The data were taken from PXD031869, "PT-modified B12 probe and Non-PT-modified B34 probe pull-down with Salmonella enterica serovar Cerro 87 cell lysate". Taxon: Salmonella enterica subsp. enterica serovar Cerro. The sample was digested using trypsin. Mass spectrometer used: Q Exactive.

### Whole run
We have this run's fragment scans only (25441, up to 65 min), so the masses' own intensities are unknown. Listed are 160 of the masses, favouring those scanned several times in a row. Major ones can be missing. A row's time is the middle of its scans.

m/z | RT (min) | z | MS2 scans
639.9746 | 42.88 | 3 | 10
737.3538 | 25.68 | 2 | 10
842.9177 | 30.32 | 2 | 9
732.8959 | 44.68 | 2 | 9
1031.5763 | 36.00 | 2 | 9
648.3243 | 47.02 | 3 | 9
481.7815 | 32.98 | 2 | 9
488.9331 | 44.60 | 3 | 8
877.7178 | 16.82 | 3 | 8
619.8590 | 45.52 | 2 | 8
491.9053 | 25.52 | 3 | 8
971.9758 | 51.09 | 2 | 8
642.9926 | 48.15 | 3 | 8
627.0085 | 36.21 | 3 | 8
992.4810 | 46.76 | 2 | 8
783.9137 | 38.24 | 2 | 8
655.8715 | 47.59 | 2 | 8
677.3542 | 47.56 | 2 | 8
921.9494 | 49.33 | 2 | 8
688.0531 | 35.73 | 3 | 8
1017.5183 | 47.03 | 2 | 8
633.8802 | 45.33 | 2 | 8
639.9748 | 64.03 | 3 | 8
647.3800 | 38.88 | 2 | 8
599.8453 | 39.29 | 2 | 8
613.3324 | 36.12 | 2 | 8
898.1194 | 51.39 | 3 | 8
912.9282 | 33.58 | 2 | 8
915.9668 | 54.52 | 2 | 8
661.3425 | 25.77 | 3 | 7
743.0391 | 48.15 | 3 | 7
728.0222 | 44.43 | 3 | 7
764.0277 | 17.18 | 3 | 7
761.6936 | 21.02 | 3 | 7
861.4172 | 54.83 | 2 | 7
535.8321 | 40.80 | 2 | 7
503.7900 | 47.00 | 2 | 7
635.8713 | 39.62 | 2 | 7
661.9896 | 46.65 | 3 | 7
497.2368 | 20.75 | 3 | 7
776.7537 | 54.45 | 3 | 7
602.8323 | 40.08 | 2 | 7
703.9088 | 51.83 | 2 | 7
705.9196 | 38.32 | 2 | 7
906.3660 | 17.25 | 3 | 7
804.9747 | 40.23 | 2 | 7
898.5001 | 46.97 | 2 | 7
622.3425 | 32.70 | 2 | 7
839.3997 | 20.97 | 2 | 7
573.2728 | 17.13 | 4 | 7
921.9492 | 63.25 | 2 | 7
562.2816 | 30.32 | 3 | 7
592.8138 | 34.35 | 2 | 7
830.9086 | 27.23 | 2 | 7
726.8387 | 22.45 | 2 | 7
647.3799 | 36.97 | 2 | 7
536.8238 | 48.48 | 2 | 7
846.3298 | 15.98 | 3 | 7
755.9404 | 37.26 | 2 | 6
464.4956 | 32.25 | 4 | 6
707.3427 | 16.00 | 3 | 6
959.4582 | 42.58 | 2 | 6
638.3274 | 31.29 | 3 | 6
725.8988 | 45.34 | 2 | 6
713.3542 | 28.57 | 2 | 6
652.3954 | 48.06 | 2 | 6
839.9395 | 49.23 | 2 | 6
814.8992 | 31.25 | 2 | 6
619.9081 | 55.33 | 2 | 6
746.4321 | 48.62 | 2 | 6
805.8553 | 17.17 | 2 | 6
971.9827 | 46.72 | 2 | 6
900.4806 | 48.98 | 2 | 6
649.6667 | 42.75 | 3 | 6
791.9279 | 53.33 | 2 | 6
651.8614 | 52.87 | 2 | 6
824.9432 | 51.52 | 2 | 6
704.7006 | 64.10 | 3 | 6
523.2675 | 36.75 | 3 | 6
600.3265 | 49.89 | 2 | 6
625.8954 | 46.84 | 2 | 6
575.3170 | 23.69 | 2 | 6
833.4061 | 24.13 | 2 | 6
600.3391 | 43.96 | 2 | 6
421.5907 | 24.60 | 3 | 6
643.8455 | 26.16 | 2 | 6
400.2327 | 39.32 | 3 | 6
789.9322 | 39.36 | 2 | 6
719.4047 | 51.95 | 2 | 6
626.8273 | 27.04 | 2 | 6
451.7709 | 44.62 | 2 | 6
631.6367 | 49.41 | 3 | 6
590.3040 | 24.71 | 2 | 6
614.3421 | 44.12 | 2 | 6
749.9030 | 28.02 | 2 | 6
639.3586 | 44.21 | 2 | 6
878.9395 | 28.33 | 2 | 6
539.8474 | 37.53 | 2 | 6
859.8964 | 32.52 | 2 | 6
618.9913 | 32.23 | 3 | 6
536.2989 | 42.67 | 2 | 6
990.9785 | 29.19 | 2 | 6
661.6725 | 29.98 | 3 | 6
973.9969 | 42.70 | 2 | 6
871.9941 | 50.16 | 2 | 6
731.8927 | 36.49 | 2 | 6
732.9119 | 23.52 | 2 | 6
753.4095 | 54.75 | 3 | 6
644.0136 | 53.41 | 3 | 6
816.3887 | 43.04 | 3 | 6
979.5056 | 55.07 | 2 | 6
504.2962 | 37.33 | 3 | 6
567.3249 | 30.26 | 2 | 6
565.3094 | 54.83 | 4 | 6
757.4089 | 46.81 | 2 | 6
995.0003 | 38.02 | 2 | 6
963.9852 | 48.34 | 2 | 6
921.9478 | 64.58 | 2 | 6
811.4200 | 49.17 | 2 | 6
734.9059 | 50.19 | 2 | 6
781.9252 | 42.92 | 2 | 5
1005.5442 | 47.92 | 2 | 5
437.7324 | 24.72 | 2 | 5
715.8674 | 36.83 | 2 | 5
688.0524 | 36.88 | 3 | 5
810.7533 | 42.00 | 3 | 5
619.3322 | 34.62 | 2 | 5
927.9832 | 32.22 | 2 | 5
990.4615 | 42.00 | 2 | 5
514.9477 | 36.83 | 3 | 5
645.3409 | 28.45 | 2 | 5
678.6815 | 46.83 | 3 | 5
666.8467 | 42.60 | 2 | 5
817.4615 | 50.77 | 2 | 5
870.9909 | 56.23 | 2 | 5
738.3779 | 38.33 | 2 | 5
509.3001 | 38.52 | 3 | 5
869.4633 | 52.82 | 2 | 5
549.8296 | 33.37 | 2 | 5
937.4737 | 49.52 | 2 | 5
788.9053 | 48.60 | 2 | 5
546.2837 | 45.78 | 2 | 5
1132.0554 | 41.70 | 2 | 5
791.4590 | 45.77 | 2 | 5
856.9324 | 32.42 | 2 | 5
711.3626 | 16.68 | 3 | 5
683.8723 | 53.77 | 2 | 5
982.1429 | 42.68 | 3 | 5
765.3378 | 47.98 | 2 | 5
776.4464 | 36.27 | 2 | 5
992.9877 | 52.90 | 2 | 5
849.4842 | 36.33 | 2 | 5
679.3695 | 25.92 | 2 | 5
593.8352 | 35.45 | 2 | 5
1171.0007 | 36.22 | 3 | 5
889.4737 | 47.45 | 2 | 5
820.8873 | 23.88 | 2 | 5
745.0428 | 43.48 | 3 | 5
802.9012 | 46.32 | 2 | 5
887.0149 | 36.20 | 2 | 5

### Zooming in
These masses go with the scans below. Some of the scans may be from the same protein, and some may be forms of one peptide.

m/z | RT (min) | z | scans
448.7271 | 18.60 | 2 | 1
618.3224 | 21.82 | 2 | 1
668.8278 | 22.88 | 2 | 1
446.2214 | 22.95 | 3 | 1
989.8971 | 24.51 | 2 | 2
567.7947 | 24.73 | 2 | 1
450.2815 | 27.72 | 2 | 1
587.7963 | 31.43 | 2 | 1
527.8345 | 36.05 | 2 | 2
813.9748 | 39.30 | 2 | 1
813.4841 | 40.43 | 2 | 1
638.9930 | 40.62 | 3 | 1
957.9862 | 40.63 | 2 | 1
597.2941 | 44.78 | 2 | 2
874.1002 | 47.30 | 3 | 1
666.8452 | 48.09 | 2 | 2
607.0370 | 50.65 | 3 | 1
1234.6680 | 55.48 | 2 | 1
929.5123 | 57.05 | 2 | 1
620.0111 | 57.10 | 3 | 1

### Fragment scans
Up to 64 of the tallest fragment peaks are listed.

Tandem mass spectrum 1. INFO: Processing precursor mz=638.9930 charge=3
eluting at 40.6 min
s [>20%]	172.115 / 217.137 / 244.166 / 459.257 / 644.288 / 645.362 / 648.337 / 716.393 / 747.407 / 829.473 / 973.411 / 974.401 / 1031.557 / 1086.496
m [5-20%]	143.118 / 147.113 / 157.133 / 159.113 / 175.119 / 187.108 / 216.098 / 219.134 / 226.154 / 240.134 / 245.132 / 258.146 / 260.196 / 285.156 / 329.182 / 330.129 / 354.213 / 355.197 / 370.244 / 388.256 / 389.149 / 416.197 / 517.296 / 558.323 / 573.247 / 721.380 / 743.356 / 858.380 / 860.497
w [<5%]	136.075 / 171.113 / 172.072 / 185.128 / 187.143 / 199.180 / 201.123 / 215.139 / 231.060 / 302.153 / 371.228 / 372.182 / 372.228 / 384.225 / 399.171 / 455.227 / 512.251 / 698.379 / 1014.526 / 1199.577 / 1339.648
Peak labels: {"716.393": "y7", "973.411": "b9", "244.166": "y2", "645.362": "y6", "1086.496": "b10", "644.288": "b6", "459.257": "y4", "829.473": "y8", "743.356": "b7", "558.323": "y5", "147.113": "y1", "240.134": "b2-H2O", "355.197": "y3-NH3", "573.247": "b5", "226.154": "y2-H2O", "330.129": "internal VDD", "143.118": "internal AV-CO", "187.108": "internal SV", "354.213": "y3-H2O", "157.133": "internal LA-CO", "258.146": "b2", "159.113": "internal SV-CO", "216.098": "internal SQ", "858.380": "b8", "372.182": "b7++", "231.060": "internal DD", "372.228": "y3", "698.379": "y7-H2O", "171.113": "internal AV", "185.128": "internal LA", "371.228": "internal LASV", "1339.648": "b13-H2O", "1199.577": "b11"}
Top hit: KEEDAAVDDLLASVSQPK (prob. 0.99)
Protein: Fatty acid oxidation complex subunit alpha (fadB, Q9L6L5)
Probable second peptide in the scan: MIGNLVMEQLK, 2+, precursor 638.34. Ions: b2 245.132, y2 260.196, b3 302.153, y3 388.256, b4 416.197, y4 517.296, y5 648.337, y6 747.407, y7 860.497, y9 1031.557

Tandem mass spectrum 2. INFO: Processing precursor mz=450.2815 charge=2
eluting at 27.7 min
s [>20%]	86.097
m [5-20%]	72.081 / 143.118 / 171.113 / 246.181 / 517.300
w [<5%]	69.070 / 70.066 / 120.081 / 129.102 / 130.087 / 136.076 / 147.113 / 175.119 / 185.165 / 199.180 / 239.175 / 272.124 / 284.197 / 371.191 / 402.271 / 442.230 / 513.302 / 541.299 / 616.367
Peak labels: {"86.097": "immonium L/I", "171.113": "b2", "246.181": "y2", "72.081": "immonium V", "517.300": "y5", "143.118": "a2", "272.124": "internal VDG", "402.271": "y4", "147.113": "y1", "616.367": "y6", "371.191": "internal VDGV", "284.197": "b3", "129.102": "y1-H2O", "130.087": "y1-NH3"}
Top hit: IGLVDGVVK (prob. 0.99)
Protein: Fatty acid oxidation complex subunit alpha (fadB, Q9L6L5)

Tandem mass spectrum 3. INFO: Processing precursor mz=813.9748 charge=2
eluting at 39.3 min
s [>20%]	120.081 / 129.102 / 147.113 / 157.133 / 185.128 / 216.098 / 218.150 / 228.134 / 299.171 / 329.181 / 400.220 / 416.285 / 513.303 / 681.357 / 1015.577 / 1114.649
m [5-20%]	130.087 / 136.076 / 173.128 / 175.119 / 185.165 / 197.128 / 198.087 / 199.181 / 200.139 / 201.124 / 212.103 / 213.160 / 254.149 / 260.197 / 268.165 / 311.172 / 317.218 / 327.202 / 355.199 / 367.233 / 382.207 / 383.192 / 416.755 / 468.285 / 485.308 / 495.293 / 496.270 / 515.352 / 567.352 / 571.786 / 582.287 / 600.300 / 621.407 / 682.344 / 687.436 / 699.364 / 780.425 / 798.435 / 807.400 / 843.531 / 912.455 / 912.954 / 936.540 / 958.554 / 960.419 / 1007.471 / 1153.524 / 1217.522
Peak labels: {"1015.577": "y11", "228.134": "internal NL", "216.098": "internal TN", "329.181": "internal LTN", "1114.649": "y12", "513.303": "b5", "400.220": "b4", "185.128": "b2", "147.113": "y1", "157.133": "a2", "129.102": "y1-H2O", "218.150": "y2", "416.285": "y4", "843.531": "y9", "687.436": "y7", "958.554": "y10", "200.139": "y2-H2O", "382.207": "b4-H2O", "496.270": "b5-NH3", "317.218": "y3", "201.124": "y2-NH3", "311.172": "internal LTN-H2O", "130.087": "y1-NH3", "383.192": "b4-NH3", "327.202": "internal NLV", "485.308": "a5", "495.293": "b5-H2O", "213.160": "internal LV", "198.087": "internal TN-H2O", "185.165": "internal LV-CO", "268.165": "b3-H2O", "515.352": "y5"}
Top hit: ALTNLVGN[Deamidated]GVATVVVAK (prob. 0.99)
Protein: Aerobic C4-dicarboxylate transport protein (dctA, P50334)

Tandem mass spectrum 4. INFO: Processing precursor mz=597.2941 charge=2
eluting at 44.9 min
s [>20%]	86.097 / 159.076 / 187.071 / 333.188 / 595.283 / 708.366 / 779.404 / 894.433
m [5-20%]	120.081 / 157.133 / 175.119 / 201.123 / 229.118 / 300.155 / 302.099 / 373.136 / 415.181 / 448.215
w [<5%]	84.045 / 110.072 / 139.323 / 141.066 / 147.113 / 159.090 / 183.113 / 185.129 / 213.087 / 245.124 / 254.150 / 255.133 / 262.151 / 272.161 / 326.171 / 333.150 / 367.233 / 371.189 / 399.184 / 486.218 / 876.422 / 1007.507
Peak labels: {"86.097": "immonium L/I", "894.433": "y8", "595.283": "y5", "187.071": "b2", "333.188": "y3", "159.076": "a2", "779.404": "y7", "708.366": "y6", "300.155": "b3", "448.215": "y4", "175.119": "y1", "229.118": "internal ID", "415.181": "b4", "120.081": "immonium F", "157.133": "internal AI-CO", "201.123": "internal ID-CO", "486.218": "b5", "262.151": "y2", "1007.507": "y9", "272.161": "a3", "245.124": "y2-NH3", "185.129": "internal AI", "876.422": "y8-H2O", "371.189": "internal AIDA"}
Top hit: DAIDALFDASR (prob. 0.99)
Protein: Fatty acid oxidation complex subunit alpha (fadB, Q9L6L5)

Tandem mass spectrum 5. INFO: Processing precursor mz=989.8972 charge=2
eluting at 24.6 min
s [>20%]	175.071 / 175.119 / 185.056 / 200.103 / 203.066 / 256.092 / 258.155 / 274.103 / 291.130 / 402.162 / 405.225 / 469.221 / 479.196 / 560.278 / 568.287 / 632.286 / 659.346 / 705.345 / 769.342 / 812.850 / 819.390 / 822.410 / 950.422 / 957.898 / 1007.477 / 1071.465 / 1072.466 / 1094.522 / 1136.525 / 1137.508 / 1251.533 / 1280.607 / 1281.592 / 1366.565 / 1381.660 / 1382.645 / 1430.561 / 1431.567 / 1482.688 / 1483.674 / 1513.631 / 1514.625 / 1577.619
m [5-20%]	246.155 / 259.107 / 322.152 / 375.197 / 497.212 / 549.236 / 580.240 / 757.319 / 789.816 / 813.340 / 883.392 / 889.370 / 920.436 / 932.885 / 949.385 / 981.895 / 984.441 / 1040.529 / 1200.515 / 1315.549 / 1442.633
Peak labels: -
Top hit: unidentified

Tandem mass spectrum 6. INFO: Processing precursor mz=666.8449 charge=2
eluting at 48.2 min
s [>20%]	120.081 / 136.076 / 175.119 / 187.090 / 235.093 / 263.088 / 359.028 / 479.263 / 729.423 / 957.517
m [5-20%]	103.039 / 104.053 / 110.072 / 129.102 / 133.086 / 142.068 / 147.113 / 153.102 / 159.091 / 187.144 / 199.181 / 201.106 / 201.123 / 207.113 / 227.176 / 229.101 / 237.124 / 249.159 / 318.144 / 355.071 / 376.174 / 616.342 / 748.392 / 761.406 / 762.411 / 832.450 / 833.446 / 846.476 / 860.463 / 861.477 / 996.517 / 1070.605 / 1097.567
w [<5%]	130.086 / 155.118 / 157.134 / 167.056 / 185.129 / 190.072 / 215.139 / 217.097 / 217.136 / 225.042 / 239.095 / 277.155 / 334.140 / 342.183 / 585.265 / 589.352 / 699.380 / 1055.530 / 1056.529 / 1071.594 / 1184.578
Peak labels: {"957.517": "y8", "263.088": "b2", "235.093": "a2", "729.423": "y6", "175.119": "y1", "479.263": "y8++", "229.101": "internal PM", "104.053": "immonium M", "201.106": "internal PM-CO", "860.463": "y7", "616.342": "y5", "1070.605": "y9", "376.174": "b3", "342.183": "internal MIP", "585.265": "internal PMINE"}
Top hit: MMIPMINEVVR (prob. 0.99)
Protein: Fatty acid oxidation complex subunit alpha (fadB, Q9L6L5)

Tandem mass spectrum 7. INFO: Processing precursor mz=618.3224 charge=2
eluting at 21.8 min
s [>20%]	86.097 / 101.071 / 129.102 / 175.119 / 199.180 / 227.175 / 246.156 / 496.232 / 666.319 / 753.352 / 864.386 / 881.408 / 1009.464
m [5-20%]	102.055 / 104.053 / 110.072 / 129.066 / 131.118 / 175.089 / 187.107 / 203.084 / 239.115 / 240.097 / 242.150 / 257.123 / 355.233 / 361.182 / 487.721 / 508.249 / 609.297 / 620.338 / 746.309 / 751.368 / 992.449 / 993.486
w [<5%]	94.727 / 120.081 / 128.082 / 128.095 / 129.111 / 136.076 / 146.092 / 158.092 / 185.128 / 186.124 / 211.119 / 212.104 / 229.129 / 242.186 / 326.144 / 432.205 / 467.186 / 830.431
Peak labels: {"246.156": "y2", "86.097": "immonium L/I", "199.180": "a2", "101.071": "immonium Q", "753.352": "y7", "881.408": "y8", "496.232": "y9-H2O++", "175.119": "y1", "666.319": "y6", "864.386": "y8-NH3", "1009.464": "y9", "227.175": "b2", "992.449": "y9-NH3", "508.249": "y4", "355.233": "b3", "242.150": "internal LQ", "609.297": "y5", "257.123": "internal QQ", "361.182": "y3", "129.111": "immonium R", "120.081": "immonium F", "158.092": "y1-NH3", "432.205": "y8-H2O++", "229.129": "y2-NH3"}
Top hit: LLQQSGTFDAR (prob. 0.99)
Protein: Large ribosomal subunit assembly factor BipA (bipA, H9L427)

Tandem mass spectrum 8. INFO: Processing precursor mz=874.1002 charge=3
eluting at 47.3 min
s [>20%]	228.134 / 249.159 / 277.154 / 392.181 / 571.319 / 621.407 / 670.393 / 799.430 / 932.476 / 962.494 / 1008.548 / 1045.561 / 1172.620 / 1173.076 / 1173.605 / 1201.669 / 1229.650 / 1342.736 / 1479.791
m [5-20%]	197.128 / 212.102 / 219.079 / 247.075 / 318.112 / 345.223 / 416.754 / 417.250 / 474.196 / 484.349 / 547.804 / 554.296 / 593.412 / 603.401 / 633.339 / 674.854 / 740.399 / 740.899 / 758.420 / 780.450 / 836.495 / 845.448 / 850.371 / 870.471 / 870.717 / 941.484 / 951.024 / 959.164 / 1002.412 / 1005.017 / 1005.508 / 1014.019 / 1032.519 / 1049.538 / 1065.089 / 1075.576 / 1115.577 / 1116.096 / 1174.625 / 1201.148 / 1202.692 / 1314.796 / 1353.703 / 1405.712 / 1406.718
Peak labels: {"1229.650": "y11", "249.159": "a2", "571.319": "y5", "392.181": "b3", "1172.620": "y10", "1342.736": "y12", "670.393": "y6", "799.430": "y7", "962.494": "y8", "277.154": "b2", "1479.791": "y13", "345.223": "y3", "1049.538": "y18++", "1005.508": "y17-NH3++", "740.899": "y13++ M+1", "740.399": "y13++", "318.112": "internal DMA", "941.484": "y16-NH3++", "219.079": "internal DM-CO", "554.296": "y5-NH3", "1014.019": "y17++", "247.075": "internal DM", "197.128": "internal VP", "850.371": "b7", "1005.017": "y17-H2O++", "1075.576": "y9"}
Top hit: YLDMAQQYQHLGPLYEVPEGLR (prob. 0.99)
Protein: Fatty acid oxidation complex subunit alpha (fadB, Q9L6L5)

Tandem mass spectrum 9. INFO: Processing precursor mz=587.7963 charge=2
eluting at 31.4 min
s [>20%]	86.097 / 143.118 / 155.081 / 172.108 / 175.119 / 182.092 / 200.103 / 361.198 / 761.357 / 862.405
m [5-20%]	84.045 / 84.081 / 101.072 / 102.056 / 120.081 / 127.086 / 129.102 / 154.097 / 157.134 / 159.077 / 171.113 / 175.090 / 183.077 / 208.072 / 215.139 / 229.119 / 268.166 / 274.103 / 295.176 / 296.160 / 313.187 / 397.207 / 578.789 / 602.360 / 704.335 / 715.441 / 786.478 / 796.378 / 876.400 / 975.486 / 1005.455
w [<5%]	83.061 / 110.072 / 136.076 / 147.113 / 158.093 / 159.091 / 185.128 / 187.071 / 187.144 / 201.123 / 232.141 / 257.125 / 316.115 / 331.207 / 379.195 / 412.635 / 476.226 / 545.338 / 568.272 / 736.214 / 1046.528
Peak labels: {"361.198": "y2", "86.097": "immonium L/I", "182.092": "b2-H2O", "862.405": "y7", "761.357": "y6", "172.108": "a2", "200.103": "b2", "175.119": "y1", "975.486": "y8", "84.045": "immonium Q-NH3", "313.187": "b3", "101.072": "a1", "578.789": "precursor-H2O++", "704.335": "y5", "157.134": "internal AI-CO", "796.378": "b8-H2O", "296.160": "b3-NH3", "295.176": "b3-H2O", "274.103": "internal TGD", "215.139": "internal IT", "397.207": "b4-NH3", "183.077": "b2-NH3", "159.077": "internal TG", "229.119": "internal DL", "476.226": "y3", "201.123": "internal DL-CO", "185.128": "internal AI", "568.272": "b6-H2O", "1046.528": "y9", "159.091": "immonium W", "158.093": "y1-NH3", "187.144": "internal IT-CO"}
Top hit: QAITGDLDWR (prob. 0.99)
Protein: Fatty acid oxidation complex subunit alpha (fadB, Q9L6L5)

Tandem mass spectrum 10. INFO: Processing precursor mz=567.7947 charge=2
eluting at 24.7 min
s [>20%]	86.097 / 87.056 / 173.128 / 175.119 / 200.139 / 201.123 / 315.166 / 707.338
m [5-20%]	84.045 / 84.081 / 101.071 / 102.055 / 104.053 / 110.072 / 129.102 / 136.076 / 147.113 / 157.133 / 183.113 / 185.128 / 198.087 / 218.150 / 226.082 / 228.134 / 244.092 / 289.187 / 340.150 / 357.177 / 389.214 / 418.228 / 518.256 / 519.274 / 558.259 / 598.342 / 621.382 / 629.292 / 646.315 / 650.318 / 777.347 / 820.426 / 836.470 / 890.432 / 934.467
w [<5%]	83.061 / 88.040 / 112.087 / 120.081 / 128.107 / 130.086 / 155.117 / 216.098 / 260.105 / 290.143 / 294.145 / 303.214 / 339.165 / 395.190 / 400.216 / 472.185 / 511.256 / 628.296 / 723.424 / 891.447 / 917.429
Peak labels: {"173.128": "a2", "86.097": "immonium L/I", "707.338": "y7", "87.056": "immonium N", "201.123": "b2", "200.139": "y2-H2O", "315.166": "b3", "228.134": "internal LN", "104.053": "immonium M", "84.045": "immonium E-H2O", "820.426": "y8", "519.274": "y5", "129.102": "y1-H2O", "934.467": "y9", "289.187": "y3", "218.150": "y2", "147.113": "y1", "650.318": "y6", "418.228": "y4", "102.055": "immonium E", "84.081": "immonium K-NH3", "183.113": "b2-H2O", "130.086": "y1-NH3", "400.216": "y4-H2O"}
Top hit: SLNLGMTEAAK (prob. 0.99)
Protein: Fatty acid oxidation complex subunit alpha (fadB, Q9L6L5)

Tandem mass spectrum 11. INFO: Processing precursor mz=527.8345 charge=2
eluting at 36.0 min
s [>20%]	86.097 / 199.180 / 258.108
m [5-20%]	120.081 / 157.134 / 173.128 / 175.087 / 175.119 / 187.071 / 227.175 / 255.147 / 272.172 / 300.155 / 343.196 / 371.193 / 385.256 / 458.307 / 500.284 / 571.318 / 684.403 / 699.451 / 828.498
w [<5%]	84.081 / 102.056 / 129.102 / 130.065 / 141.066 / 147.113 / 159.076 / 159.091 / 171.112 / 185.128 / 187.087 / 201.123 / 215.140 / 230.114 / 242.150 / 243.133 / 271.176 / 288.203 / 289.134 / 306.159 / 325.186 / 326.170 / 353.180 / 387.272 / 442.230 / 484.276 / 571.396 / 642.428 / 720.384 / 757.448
Peak labels: {"86.097": "immonium L/I", "199.180": "a2", "258.108": "internal EGA", "699.451": "y7", "227.175": "b2", "175.119": "y1", "187.071": "internal EG", "828.498": "y8", "458.307": "y4", "371.193": "internal IEGA", "157.134": "internal AI-CO", "300.155": "internal IEG", "185.128": "internal AI", "288.203": "y2", "159.076": "internal EG-CO", "571.396": "y5", "215.140": "internal IE-CO", "387.272": "y3", "484.276": "b5", "243.133": "internal IE", "102.056": "immonium E", "642.428": "y6", "242.150": "internal GAI", "171.112": "internal AV", "271.176": "y2-NH3"}
Top hit: LIEGAIAVLR (prob. 0.99)
Protein: Fatty acid oxidation complex subunit alpha (fadB, Q9L6L5)

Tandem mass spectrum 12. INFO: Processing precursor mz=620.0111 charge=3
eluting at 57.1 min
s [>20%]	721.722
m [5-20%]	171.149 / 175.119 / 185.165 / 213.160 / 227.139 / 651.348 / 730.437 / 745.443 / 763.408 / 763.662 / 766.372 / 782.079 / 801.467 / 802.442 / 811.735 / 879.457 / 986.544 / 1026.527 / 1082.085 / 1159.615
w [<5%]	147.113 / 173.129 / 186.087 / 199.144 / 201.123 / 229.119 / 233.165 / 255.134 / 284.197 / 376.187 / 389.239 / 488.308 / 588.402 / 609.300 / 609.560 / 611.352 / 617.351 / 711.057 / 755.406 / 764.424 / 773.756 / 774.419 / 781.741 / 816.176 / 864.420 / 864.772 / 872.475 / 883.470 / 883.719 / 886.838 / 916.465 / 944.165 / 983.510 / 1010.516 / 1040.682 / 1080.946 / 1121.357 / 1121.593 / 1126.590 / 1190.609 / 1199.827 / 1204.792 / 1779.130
Peak labels: {"986.544": "y9", "801.467": "y7", "730.437": "y6", "229.119": "b2", "389.239": "y3", "201.123": "a2", "488.308": "y4", "617.351": "y5", "872.475": "b9", "147.113": "y1"}
Top hit: LDTATVASLGQALEVLEK (prob. 0.90)
Protein: Fatty acid oxidation complex subunit alpha (fadB, Q9L6L5)

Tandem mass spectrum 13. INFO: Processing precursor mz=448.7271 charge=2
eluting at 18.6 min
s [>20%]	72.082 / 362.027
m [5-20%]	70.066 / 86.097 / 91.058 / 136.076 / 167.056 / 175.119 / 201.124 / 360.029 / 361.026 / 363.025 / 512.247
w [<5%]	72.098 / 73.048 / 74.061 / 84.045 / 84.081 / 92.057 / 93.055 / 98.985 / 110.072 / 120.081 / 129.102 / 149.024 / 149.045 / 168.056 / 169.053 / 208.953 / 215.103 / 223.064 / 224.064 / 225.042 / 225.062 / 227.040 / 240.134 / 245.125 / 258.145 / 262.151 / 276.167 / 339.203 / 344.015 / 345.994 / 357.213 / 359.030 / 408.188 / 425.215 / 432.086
Peak labels: -
Top hit: no confident match

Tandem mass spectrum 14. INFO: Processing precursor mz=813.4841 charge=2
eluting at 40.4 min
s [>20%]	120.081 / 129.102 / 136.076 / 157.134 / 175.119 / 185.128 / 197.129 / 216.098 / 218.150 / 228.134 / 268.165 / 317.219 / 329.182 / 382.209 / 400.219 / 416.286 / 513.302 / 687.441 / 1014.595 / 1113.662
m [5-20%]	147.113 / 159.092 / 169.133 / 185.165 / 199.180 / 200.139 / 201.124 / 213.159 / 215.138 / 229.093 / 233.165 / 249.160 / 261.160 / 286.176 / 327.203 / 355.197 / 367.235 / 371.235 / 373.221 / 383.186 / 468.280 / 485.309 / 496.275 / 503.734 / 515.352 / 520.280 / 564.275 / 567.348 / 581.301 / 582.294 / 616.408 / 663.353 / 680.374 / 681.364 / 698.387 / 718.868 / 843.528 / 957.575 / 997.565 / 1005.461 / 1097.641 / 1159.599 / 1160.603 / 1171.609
Relative to scan 3, the neutral mass is about 0.98 Da lighter. The peaks in common include scan 3's b5, y1, y2, y3, y4, y5, y7 and y9. Moved by the same mass: that scan's y10 to 957.575, y11 to 1014.595, y12 to 1113.662.
Peak labels: {"1014.595": "y11", "1113.662": "y12", "329.182": "internal LTN", "216.098": "internal TN", "513.302": "b5", "185.128": "b2", "157.134": "a2", "268.165": "b3-H2O", "416.286": "y4", "400.219": "b4", "317.219": "y3", "687.441": "y7", "129.102": "y1-H2O", "218.150": "y2", "197.129": "internal LT-H2O", "382.209": "b4-H2O", "228.134": "internal NL", "843.528": "y9", "485.309": "a5", "147.113": "y1", "496.275": "b5-NH3", "957.575": "y10", "213.159": "internal LV", "200.139": "y2-H2O", "286.176": "b3", "229.093": "internal GNG", "185.165": "internal LV-CO", "616.408": "y6", "327.203": "internal NLV", "515.352": "y5", "215.138": "internal LT", "201.124": "y2-NH3", "997.565": "y11-NH3"}
Top hit: ALTNLVGNGVATVVVAK (prob. 0.99)
Protein: Aerobic C4-dicarboxylate transport protein (dctA, P50334)

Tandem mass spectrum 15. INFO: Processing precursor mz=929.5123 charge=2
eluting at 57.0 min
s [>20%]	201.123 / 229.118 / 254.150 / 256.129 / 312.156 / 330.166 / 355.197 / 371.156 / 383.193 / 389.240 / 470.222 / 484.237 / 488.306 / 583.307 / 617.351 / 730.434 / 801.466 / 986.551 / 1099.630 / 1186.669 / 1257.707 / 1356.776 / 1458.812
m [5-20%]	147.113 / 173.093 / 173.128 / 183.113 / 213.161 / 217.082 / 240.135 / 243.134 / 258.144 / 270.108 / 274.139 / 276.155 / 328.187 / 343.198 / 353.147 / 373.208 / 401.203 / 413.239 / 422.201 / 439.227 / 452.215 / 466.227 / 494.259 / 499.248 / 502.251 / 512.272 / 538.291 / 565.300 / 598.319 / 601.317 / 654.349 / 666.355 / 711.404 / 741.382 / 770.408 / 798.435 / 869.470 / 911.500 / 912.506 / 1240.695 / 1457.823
The same neutral mass as scan 12, at another charge and at about the same time. Recurring here: that scan's b2, y1, y3, y4, y5, y6, y7 and y9.
Peak labels: {"986.551": "y9", "1257.707": "y12", "1186.669": "y11", "389.240": "y3", "488.306": "y4", "330.166": "b3", "312.156": "b3-H2O", "484.237": "b5-H2O", "1356.776": "y13", "256.129": "internal TAT-H2O", "1099.630": "y10", "617.351": "y5", "583.307": "b6-H2O", "229.118": "b2", "201.123": "a2", "383.193": "b4-H2O", "801.466": "y7", "730.434": "y6", "502.251": "b5", "1457.823": "y14", "258.144": "y2-H2O", "276.155": "y2", "147.113": "y1", "654.349": "b7-H2O", "601.317": "b6", "401.203": "b4", "912.506": "y8-NH3", "173.093": "internal TA", "274.139": "internal TAT", "413.239": "internal ALEV", "373.208": "a4", "343.198": "internal ATVA", "741.382": "b8-H2O", "243.134": "internal LE", "217.082": "internal DT", "213.161": "internal VL"}
Top hit: LDTATVASLGQALEVLEK (prob. 0.99)
Protein: Fatty acid oxidation complex subunit alpha (fadB, Q9L6L5)

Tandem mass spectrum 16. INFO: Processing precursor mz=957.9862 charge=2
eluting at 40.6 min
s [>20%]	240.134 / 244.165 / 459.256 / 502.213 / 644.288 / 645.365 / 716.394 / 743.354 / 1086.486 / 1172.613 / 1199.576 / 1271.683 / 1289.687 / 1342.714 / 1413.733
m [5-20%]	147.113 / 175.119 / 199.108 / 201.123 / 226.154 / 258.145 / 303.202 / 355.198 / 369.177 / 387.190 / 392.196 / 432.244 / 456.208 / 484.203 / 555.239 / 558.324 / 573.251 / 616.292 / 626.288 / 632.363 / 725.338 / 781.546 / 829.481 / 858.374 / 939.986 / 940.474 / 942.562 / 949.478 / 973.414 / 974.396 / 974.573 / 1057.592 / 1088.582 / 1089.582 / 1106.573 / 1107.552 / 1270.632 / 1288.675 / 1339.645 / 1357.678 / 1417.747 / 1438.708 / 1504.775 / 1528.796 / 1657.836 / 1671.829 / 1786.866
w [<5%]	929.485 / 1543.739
Same neutral mass as scan 1, at another charge and at about the same time. Recurring here: that scan's b11, y1, y2, y4, y5, y6, y7 and y8.
Peak labels: {"244.165": "y2", "1172.613": "y11", "1271.683": "y12", "459.256": "y4", "716.394": "y7", "1342.714": "y13", "502.213": "b4", "644.288": "b6", "743.354": "b7", "240.134": "b2-H2O", "1086.486": "b10", "1413.733": "y14", "645.365": "y6", "1199.576": "b11", "858.374": "b8", "226.154": "y2-H2O", "355.198": "y3-NH3", "1057.592": "y10", "829.481": "y8", "147.113": "y1", "387.190": "b3", "573.251": "b5", "949.478": "precursor-NH3++", "973.414": "b9", "258.145": "b2", "1657.836": "y16", "1270.632": "b12", "942.562": "y9", "1671.829": "b16", "558.324": "y5", "1339.645": "b13-H2O", "626.288": "b6-H2O", "1528.796": "y15", "616.292": "a6", "1786.866": "y17", "369.177": "b3-H2O", "1438.708": "b14-H2O", "555.239": "b5-H2O", "725.338": "b7-H2O", "484.203": "b4-H2O", "1543.739": "b15"}
Top hit: KEEDAAVDDLLASVSQPK (prob. 0.99)
Protein: Fatty acid oxidation complex subunit alpha (fadB, Q9L6L5)

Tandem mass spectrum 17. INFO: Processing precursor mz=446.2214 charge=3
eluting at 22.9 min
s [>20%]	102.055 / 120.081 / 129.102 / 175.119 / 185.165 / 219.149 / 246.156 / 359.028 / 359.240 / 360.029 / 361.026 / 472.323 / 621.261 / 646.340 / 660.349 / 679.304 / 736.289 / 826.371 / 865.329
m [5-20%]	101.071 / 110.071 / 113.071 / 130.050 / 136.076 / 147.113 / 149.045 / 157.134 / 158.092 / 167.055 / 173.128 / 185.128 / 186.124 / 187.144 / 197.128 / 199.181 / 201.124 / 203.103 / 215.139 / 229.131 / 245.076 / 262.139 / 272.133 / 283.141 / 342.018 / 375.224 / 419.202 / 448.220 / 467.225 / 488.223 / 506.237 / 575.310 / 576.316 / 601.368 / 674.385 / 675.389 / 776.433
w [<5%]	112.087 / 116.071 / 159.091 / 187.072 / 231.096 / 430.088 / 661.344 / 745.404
Peak labels: {"359.240": "y3", "175.119": "y1", "120.081": "immonium F", "736.289": "b6", "246.156": "y2", "102.055": "immonium E", "472.323": "y4", "865.329": "b7", "621.261": "b5", "229.131": "y2-NH3", "158.092": "y1-NH3", "157.134": "internal IA-CO", "272.133": "b2", "506.237": "b4", "185.128": "internal IA", "419.202": "b3", "245.076": "internal DE", "488.223": "b4-H2O", "601.368": "y5", "112.087": "immonium R-NH3"}
Top hit: RDFSDDEIIAR (prob. 0.99)
Protein: Fatty acid oxidation complex subunit alpha (fadB, Q9L6L5)

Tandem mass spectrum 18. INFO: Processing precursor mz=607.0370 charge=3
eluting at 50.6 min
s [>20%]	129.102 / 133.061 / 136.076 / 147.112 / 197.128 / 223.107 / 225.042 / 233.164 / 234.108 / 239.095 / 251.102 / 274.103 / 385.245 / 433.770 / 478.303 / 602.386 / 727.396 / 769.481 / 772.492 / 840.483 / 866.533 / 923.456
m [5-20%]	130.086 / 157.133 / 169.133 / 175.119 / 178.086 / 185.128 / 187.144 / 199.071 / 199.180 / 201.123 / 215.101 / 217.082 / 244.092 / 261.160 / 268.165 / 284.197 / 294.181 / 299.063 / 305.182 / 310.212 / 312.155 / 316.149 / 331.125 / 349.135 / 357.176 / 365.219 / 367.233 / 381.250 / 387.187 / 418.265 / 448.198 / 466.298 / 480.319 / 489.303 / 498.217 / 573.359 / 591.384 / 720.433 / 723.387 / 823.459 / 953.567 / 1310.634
Peak labels: {"433.770": "y8++", "866.533": "y8", "769.481": "y7", "129.102": "y1-H2O", "727.396": "b6", "840.483": "b7", "478.303": "internal PPVAL", "147.112": "y1", "385.245": "y7++", "591.384": "internal PPVALL", "268.165": "internal PVA", "381.250": "internal PVAL", "573.359": "y5", "365.219": "internal PPVA", "357.176": "internal EIN", "130.086": "y1-NH3", "294.181": "internal PPV", "953.567": "b8", "466.298": "b4-H2O", "823.459": "b7-NH3", "284.197": "internal VAL"}
Top hit: IKEINELLPPVALLEK (prob. 0.90)
Protein: Phospho-2-dehydro-3-deoxyheptonate aldolase (aroG, A0A2T9QAH3)

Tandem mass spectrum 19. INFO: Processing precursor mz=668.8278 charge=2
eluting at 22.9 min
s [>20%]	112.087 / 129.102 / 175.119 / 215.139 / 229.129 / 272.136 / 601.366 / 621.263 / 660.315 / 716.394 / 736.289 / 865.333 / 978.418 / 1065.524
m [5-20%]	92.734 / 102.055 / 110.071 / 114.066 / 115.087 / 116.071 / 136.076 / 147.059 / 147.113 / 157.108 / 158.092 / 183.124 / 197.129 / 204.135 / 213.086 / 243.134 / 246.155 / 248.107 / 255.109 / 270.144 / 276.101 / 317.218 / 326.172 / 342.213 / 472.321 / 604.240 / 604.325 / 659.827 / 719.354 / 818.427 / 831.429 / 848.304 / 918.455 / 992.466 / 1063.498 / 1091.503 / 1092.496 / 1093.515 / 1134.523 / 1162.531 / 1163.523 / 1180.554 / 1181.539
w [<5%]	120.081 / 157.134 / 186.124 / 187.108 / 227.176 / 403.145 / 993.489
The same neutral mass as scan 17, in a different charge state and at about the same time. The peaks in common include that scan's b2, b5, b6, b7, y1, y2, y4 and y5.
Peak labels: {"175.119": "y1", "660.315": "precursor-NH3++", "601.366": "y5", "736.289": "b6", "215.139": "internal EI-CO", "716.394": "y6", "865.333": "b7", "621.263": "b5", "1065.524": "y9", "978.418": "b8", "272.136": "b2", "112.087": "immonium R-NH3", "229.129": "y2-NH3", "1180.554": "y10", "1163.523": "y10-NH3", "472.321": "y4", "157.108": "y1-H2O", "918.455": "y8", "255.109": "b2-NH3", "243.134": "internal EI", "659.827": "precursor-H2O++", "158.092": "y1-NH3", "342.213": "y3-NH3", "102.055": "immonium E", "848.304": "b7-NH3", "246.155": "y2", "604.240": "b5-NH3", "831.429": "y7", "1091.503": "b9", "1162.531": "b10", "120.081": "immonium F", "227.176": "internal II"}
Top hit: RDFSDDEIIAR (prob. 0.99)
Protein: Fatty acid oxidation complex subunit alpha (fadB, Q9L6L5)

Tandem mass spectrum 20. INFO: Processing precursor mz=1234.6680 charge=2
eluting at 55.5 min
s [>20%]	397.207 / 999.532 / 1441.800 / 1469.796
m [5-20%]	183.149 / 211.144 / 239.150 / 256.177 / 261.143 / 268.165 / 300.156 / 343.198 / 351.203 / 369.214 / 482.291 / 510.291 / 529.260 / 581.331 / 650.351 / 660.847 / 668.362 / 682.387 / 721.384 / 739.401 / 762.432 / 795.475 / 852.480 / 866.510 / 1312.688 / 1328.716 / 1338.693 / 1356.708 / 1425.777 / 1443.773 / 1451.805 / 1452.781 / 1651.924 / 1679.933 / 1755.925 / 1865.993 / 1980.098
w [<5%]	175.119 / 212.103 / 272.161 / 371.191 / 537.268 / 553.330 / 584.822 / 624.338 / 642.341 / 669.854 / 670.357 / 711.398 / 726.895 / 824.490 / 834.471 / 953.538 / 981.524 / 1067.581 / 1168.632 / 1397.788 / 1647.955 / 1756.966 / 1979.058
Peak labels: {"1469.796": "b14", "1441.800": "a14", "397.207": "internal PIGE", "999.532": "y10", "510.291": "internal PIGEL", "581.331": "internal PIGELA", "1356.708": "b13", "183.149": "internal IP-CO", "1679.933": "b16", "1651.924": "a16", "795.475": "b7", "211.144": "internal IP", "239.150": "b2-NH3", "866.510": "b8", "261.143": "y2", "1338.693": "b13-H2O", "300.156": "internal IGE", "1865.993": "b18", "1452.781": "b14-NH3", "256.177": "b2", "1328.716": "a13", "682.387": "b6", "268.165": "internal PIG", "343.198": "internal LASA", "1168.632": "b11", "272.161": "internal LAS", "953.538": "b9", "1067.581": "b10", "670.357": "b13-H2O++ M+1", "371.191": "internal GELA", "1979.058": "b19", "669.854": "b13-H2O++", "726.895": "b14-NH3++", "981.524": "y10-H2O"}
Top hit: VRPETVLASNTSTIPIGELASALE (prob. 0.99)
Protein: Fatty acid oxidation complex subunit alpha (fadB, Q9L6L5)

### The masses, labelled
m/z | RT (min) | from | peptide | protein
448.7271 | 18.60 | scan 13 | no label | -
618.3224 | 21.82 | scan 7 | LLQQSGTFDAR | bipA
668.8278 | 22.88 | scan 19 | RDFSDDEIIAR | fadB
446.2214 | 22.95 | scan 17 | RDFSDDEIIAR | fadB
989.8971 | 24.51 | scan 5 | no label | -
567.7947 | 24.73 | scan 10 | SLNLGMTEAAK | fadB
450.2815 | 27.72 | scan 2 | IGLVDGVVK | fadB
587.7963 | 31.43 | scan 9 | QAITGDLDWR | fadB
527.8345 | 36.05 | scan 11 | LIEGAIAVLR | fadB
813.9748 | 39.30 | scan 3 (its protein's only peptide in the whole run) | ALTNLVGN[Deamidated]GVATVVVAK | dctA (rests on one peptide)
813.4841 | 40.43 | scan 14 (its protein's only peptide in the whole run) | ALTNLVGNGVATVVVAK | dctA (rests on one peptide)
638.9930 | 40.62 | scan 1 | KEEDAAVDDLLASVSQPK | fadB
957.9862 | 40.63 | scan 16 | KEEDAAVDDLLASVSQPK | fadB
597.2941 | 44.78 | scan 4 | DAIDALFDASR | fadB
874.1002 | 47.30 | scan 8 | YLDMAQQYQHLGPLYEVPEGLR | fadB
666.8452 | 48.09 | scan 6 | MMIPMINEVVR | fadB
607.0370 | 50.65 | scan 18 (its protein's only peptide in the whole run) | IKEINELLPPVALLEK | aroG (rests on one peptide)
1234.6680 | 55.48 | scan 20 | VRPETVLASNTSTIPIGELASALE | fadB
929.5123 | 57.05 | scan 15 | LDTATVASLGQALEVLEK | fadB
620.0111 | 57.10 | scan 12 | LDTATVASLGQALEVLEK | fadB

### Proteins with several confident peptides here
- Scans 1, 2, 4, 6, 8, 9, 10, 11, 12, 15, 16, 17, 19 and 20: 11 peptides of Fatty acid oxidation complex subunit alpha (fadB, Q9L6L5). These scans cover residues 31-48, 181-189, 193-212, 348-358, 418-441, 570-580, 602-641 and 683-704 of its 729 residues.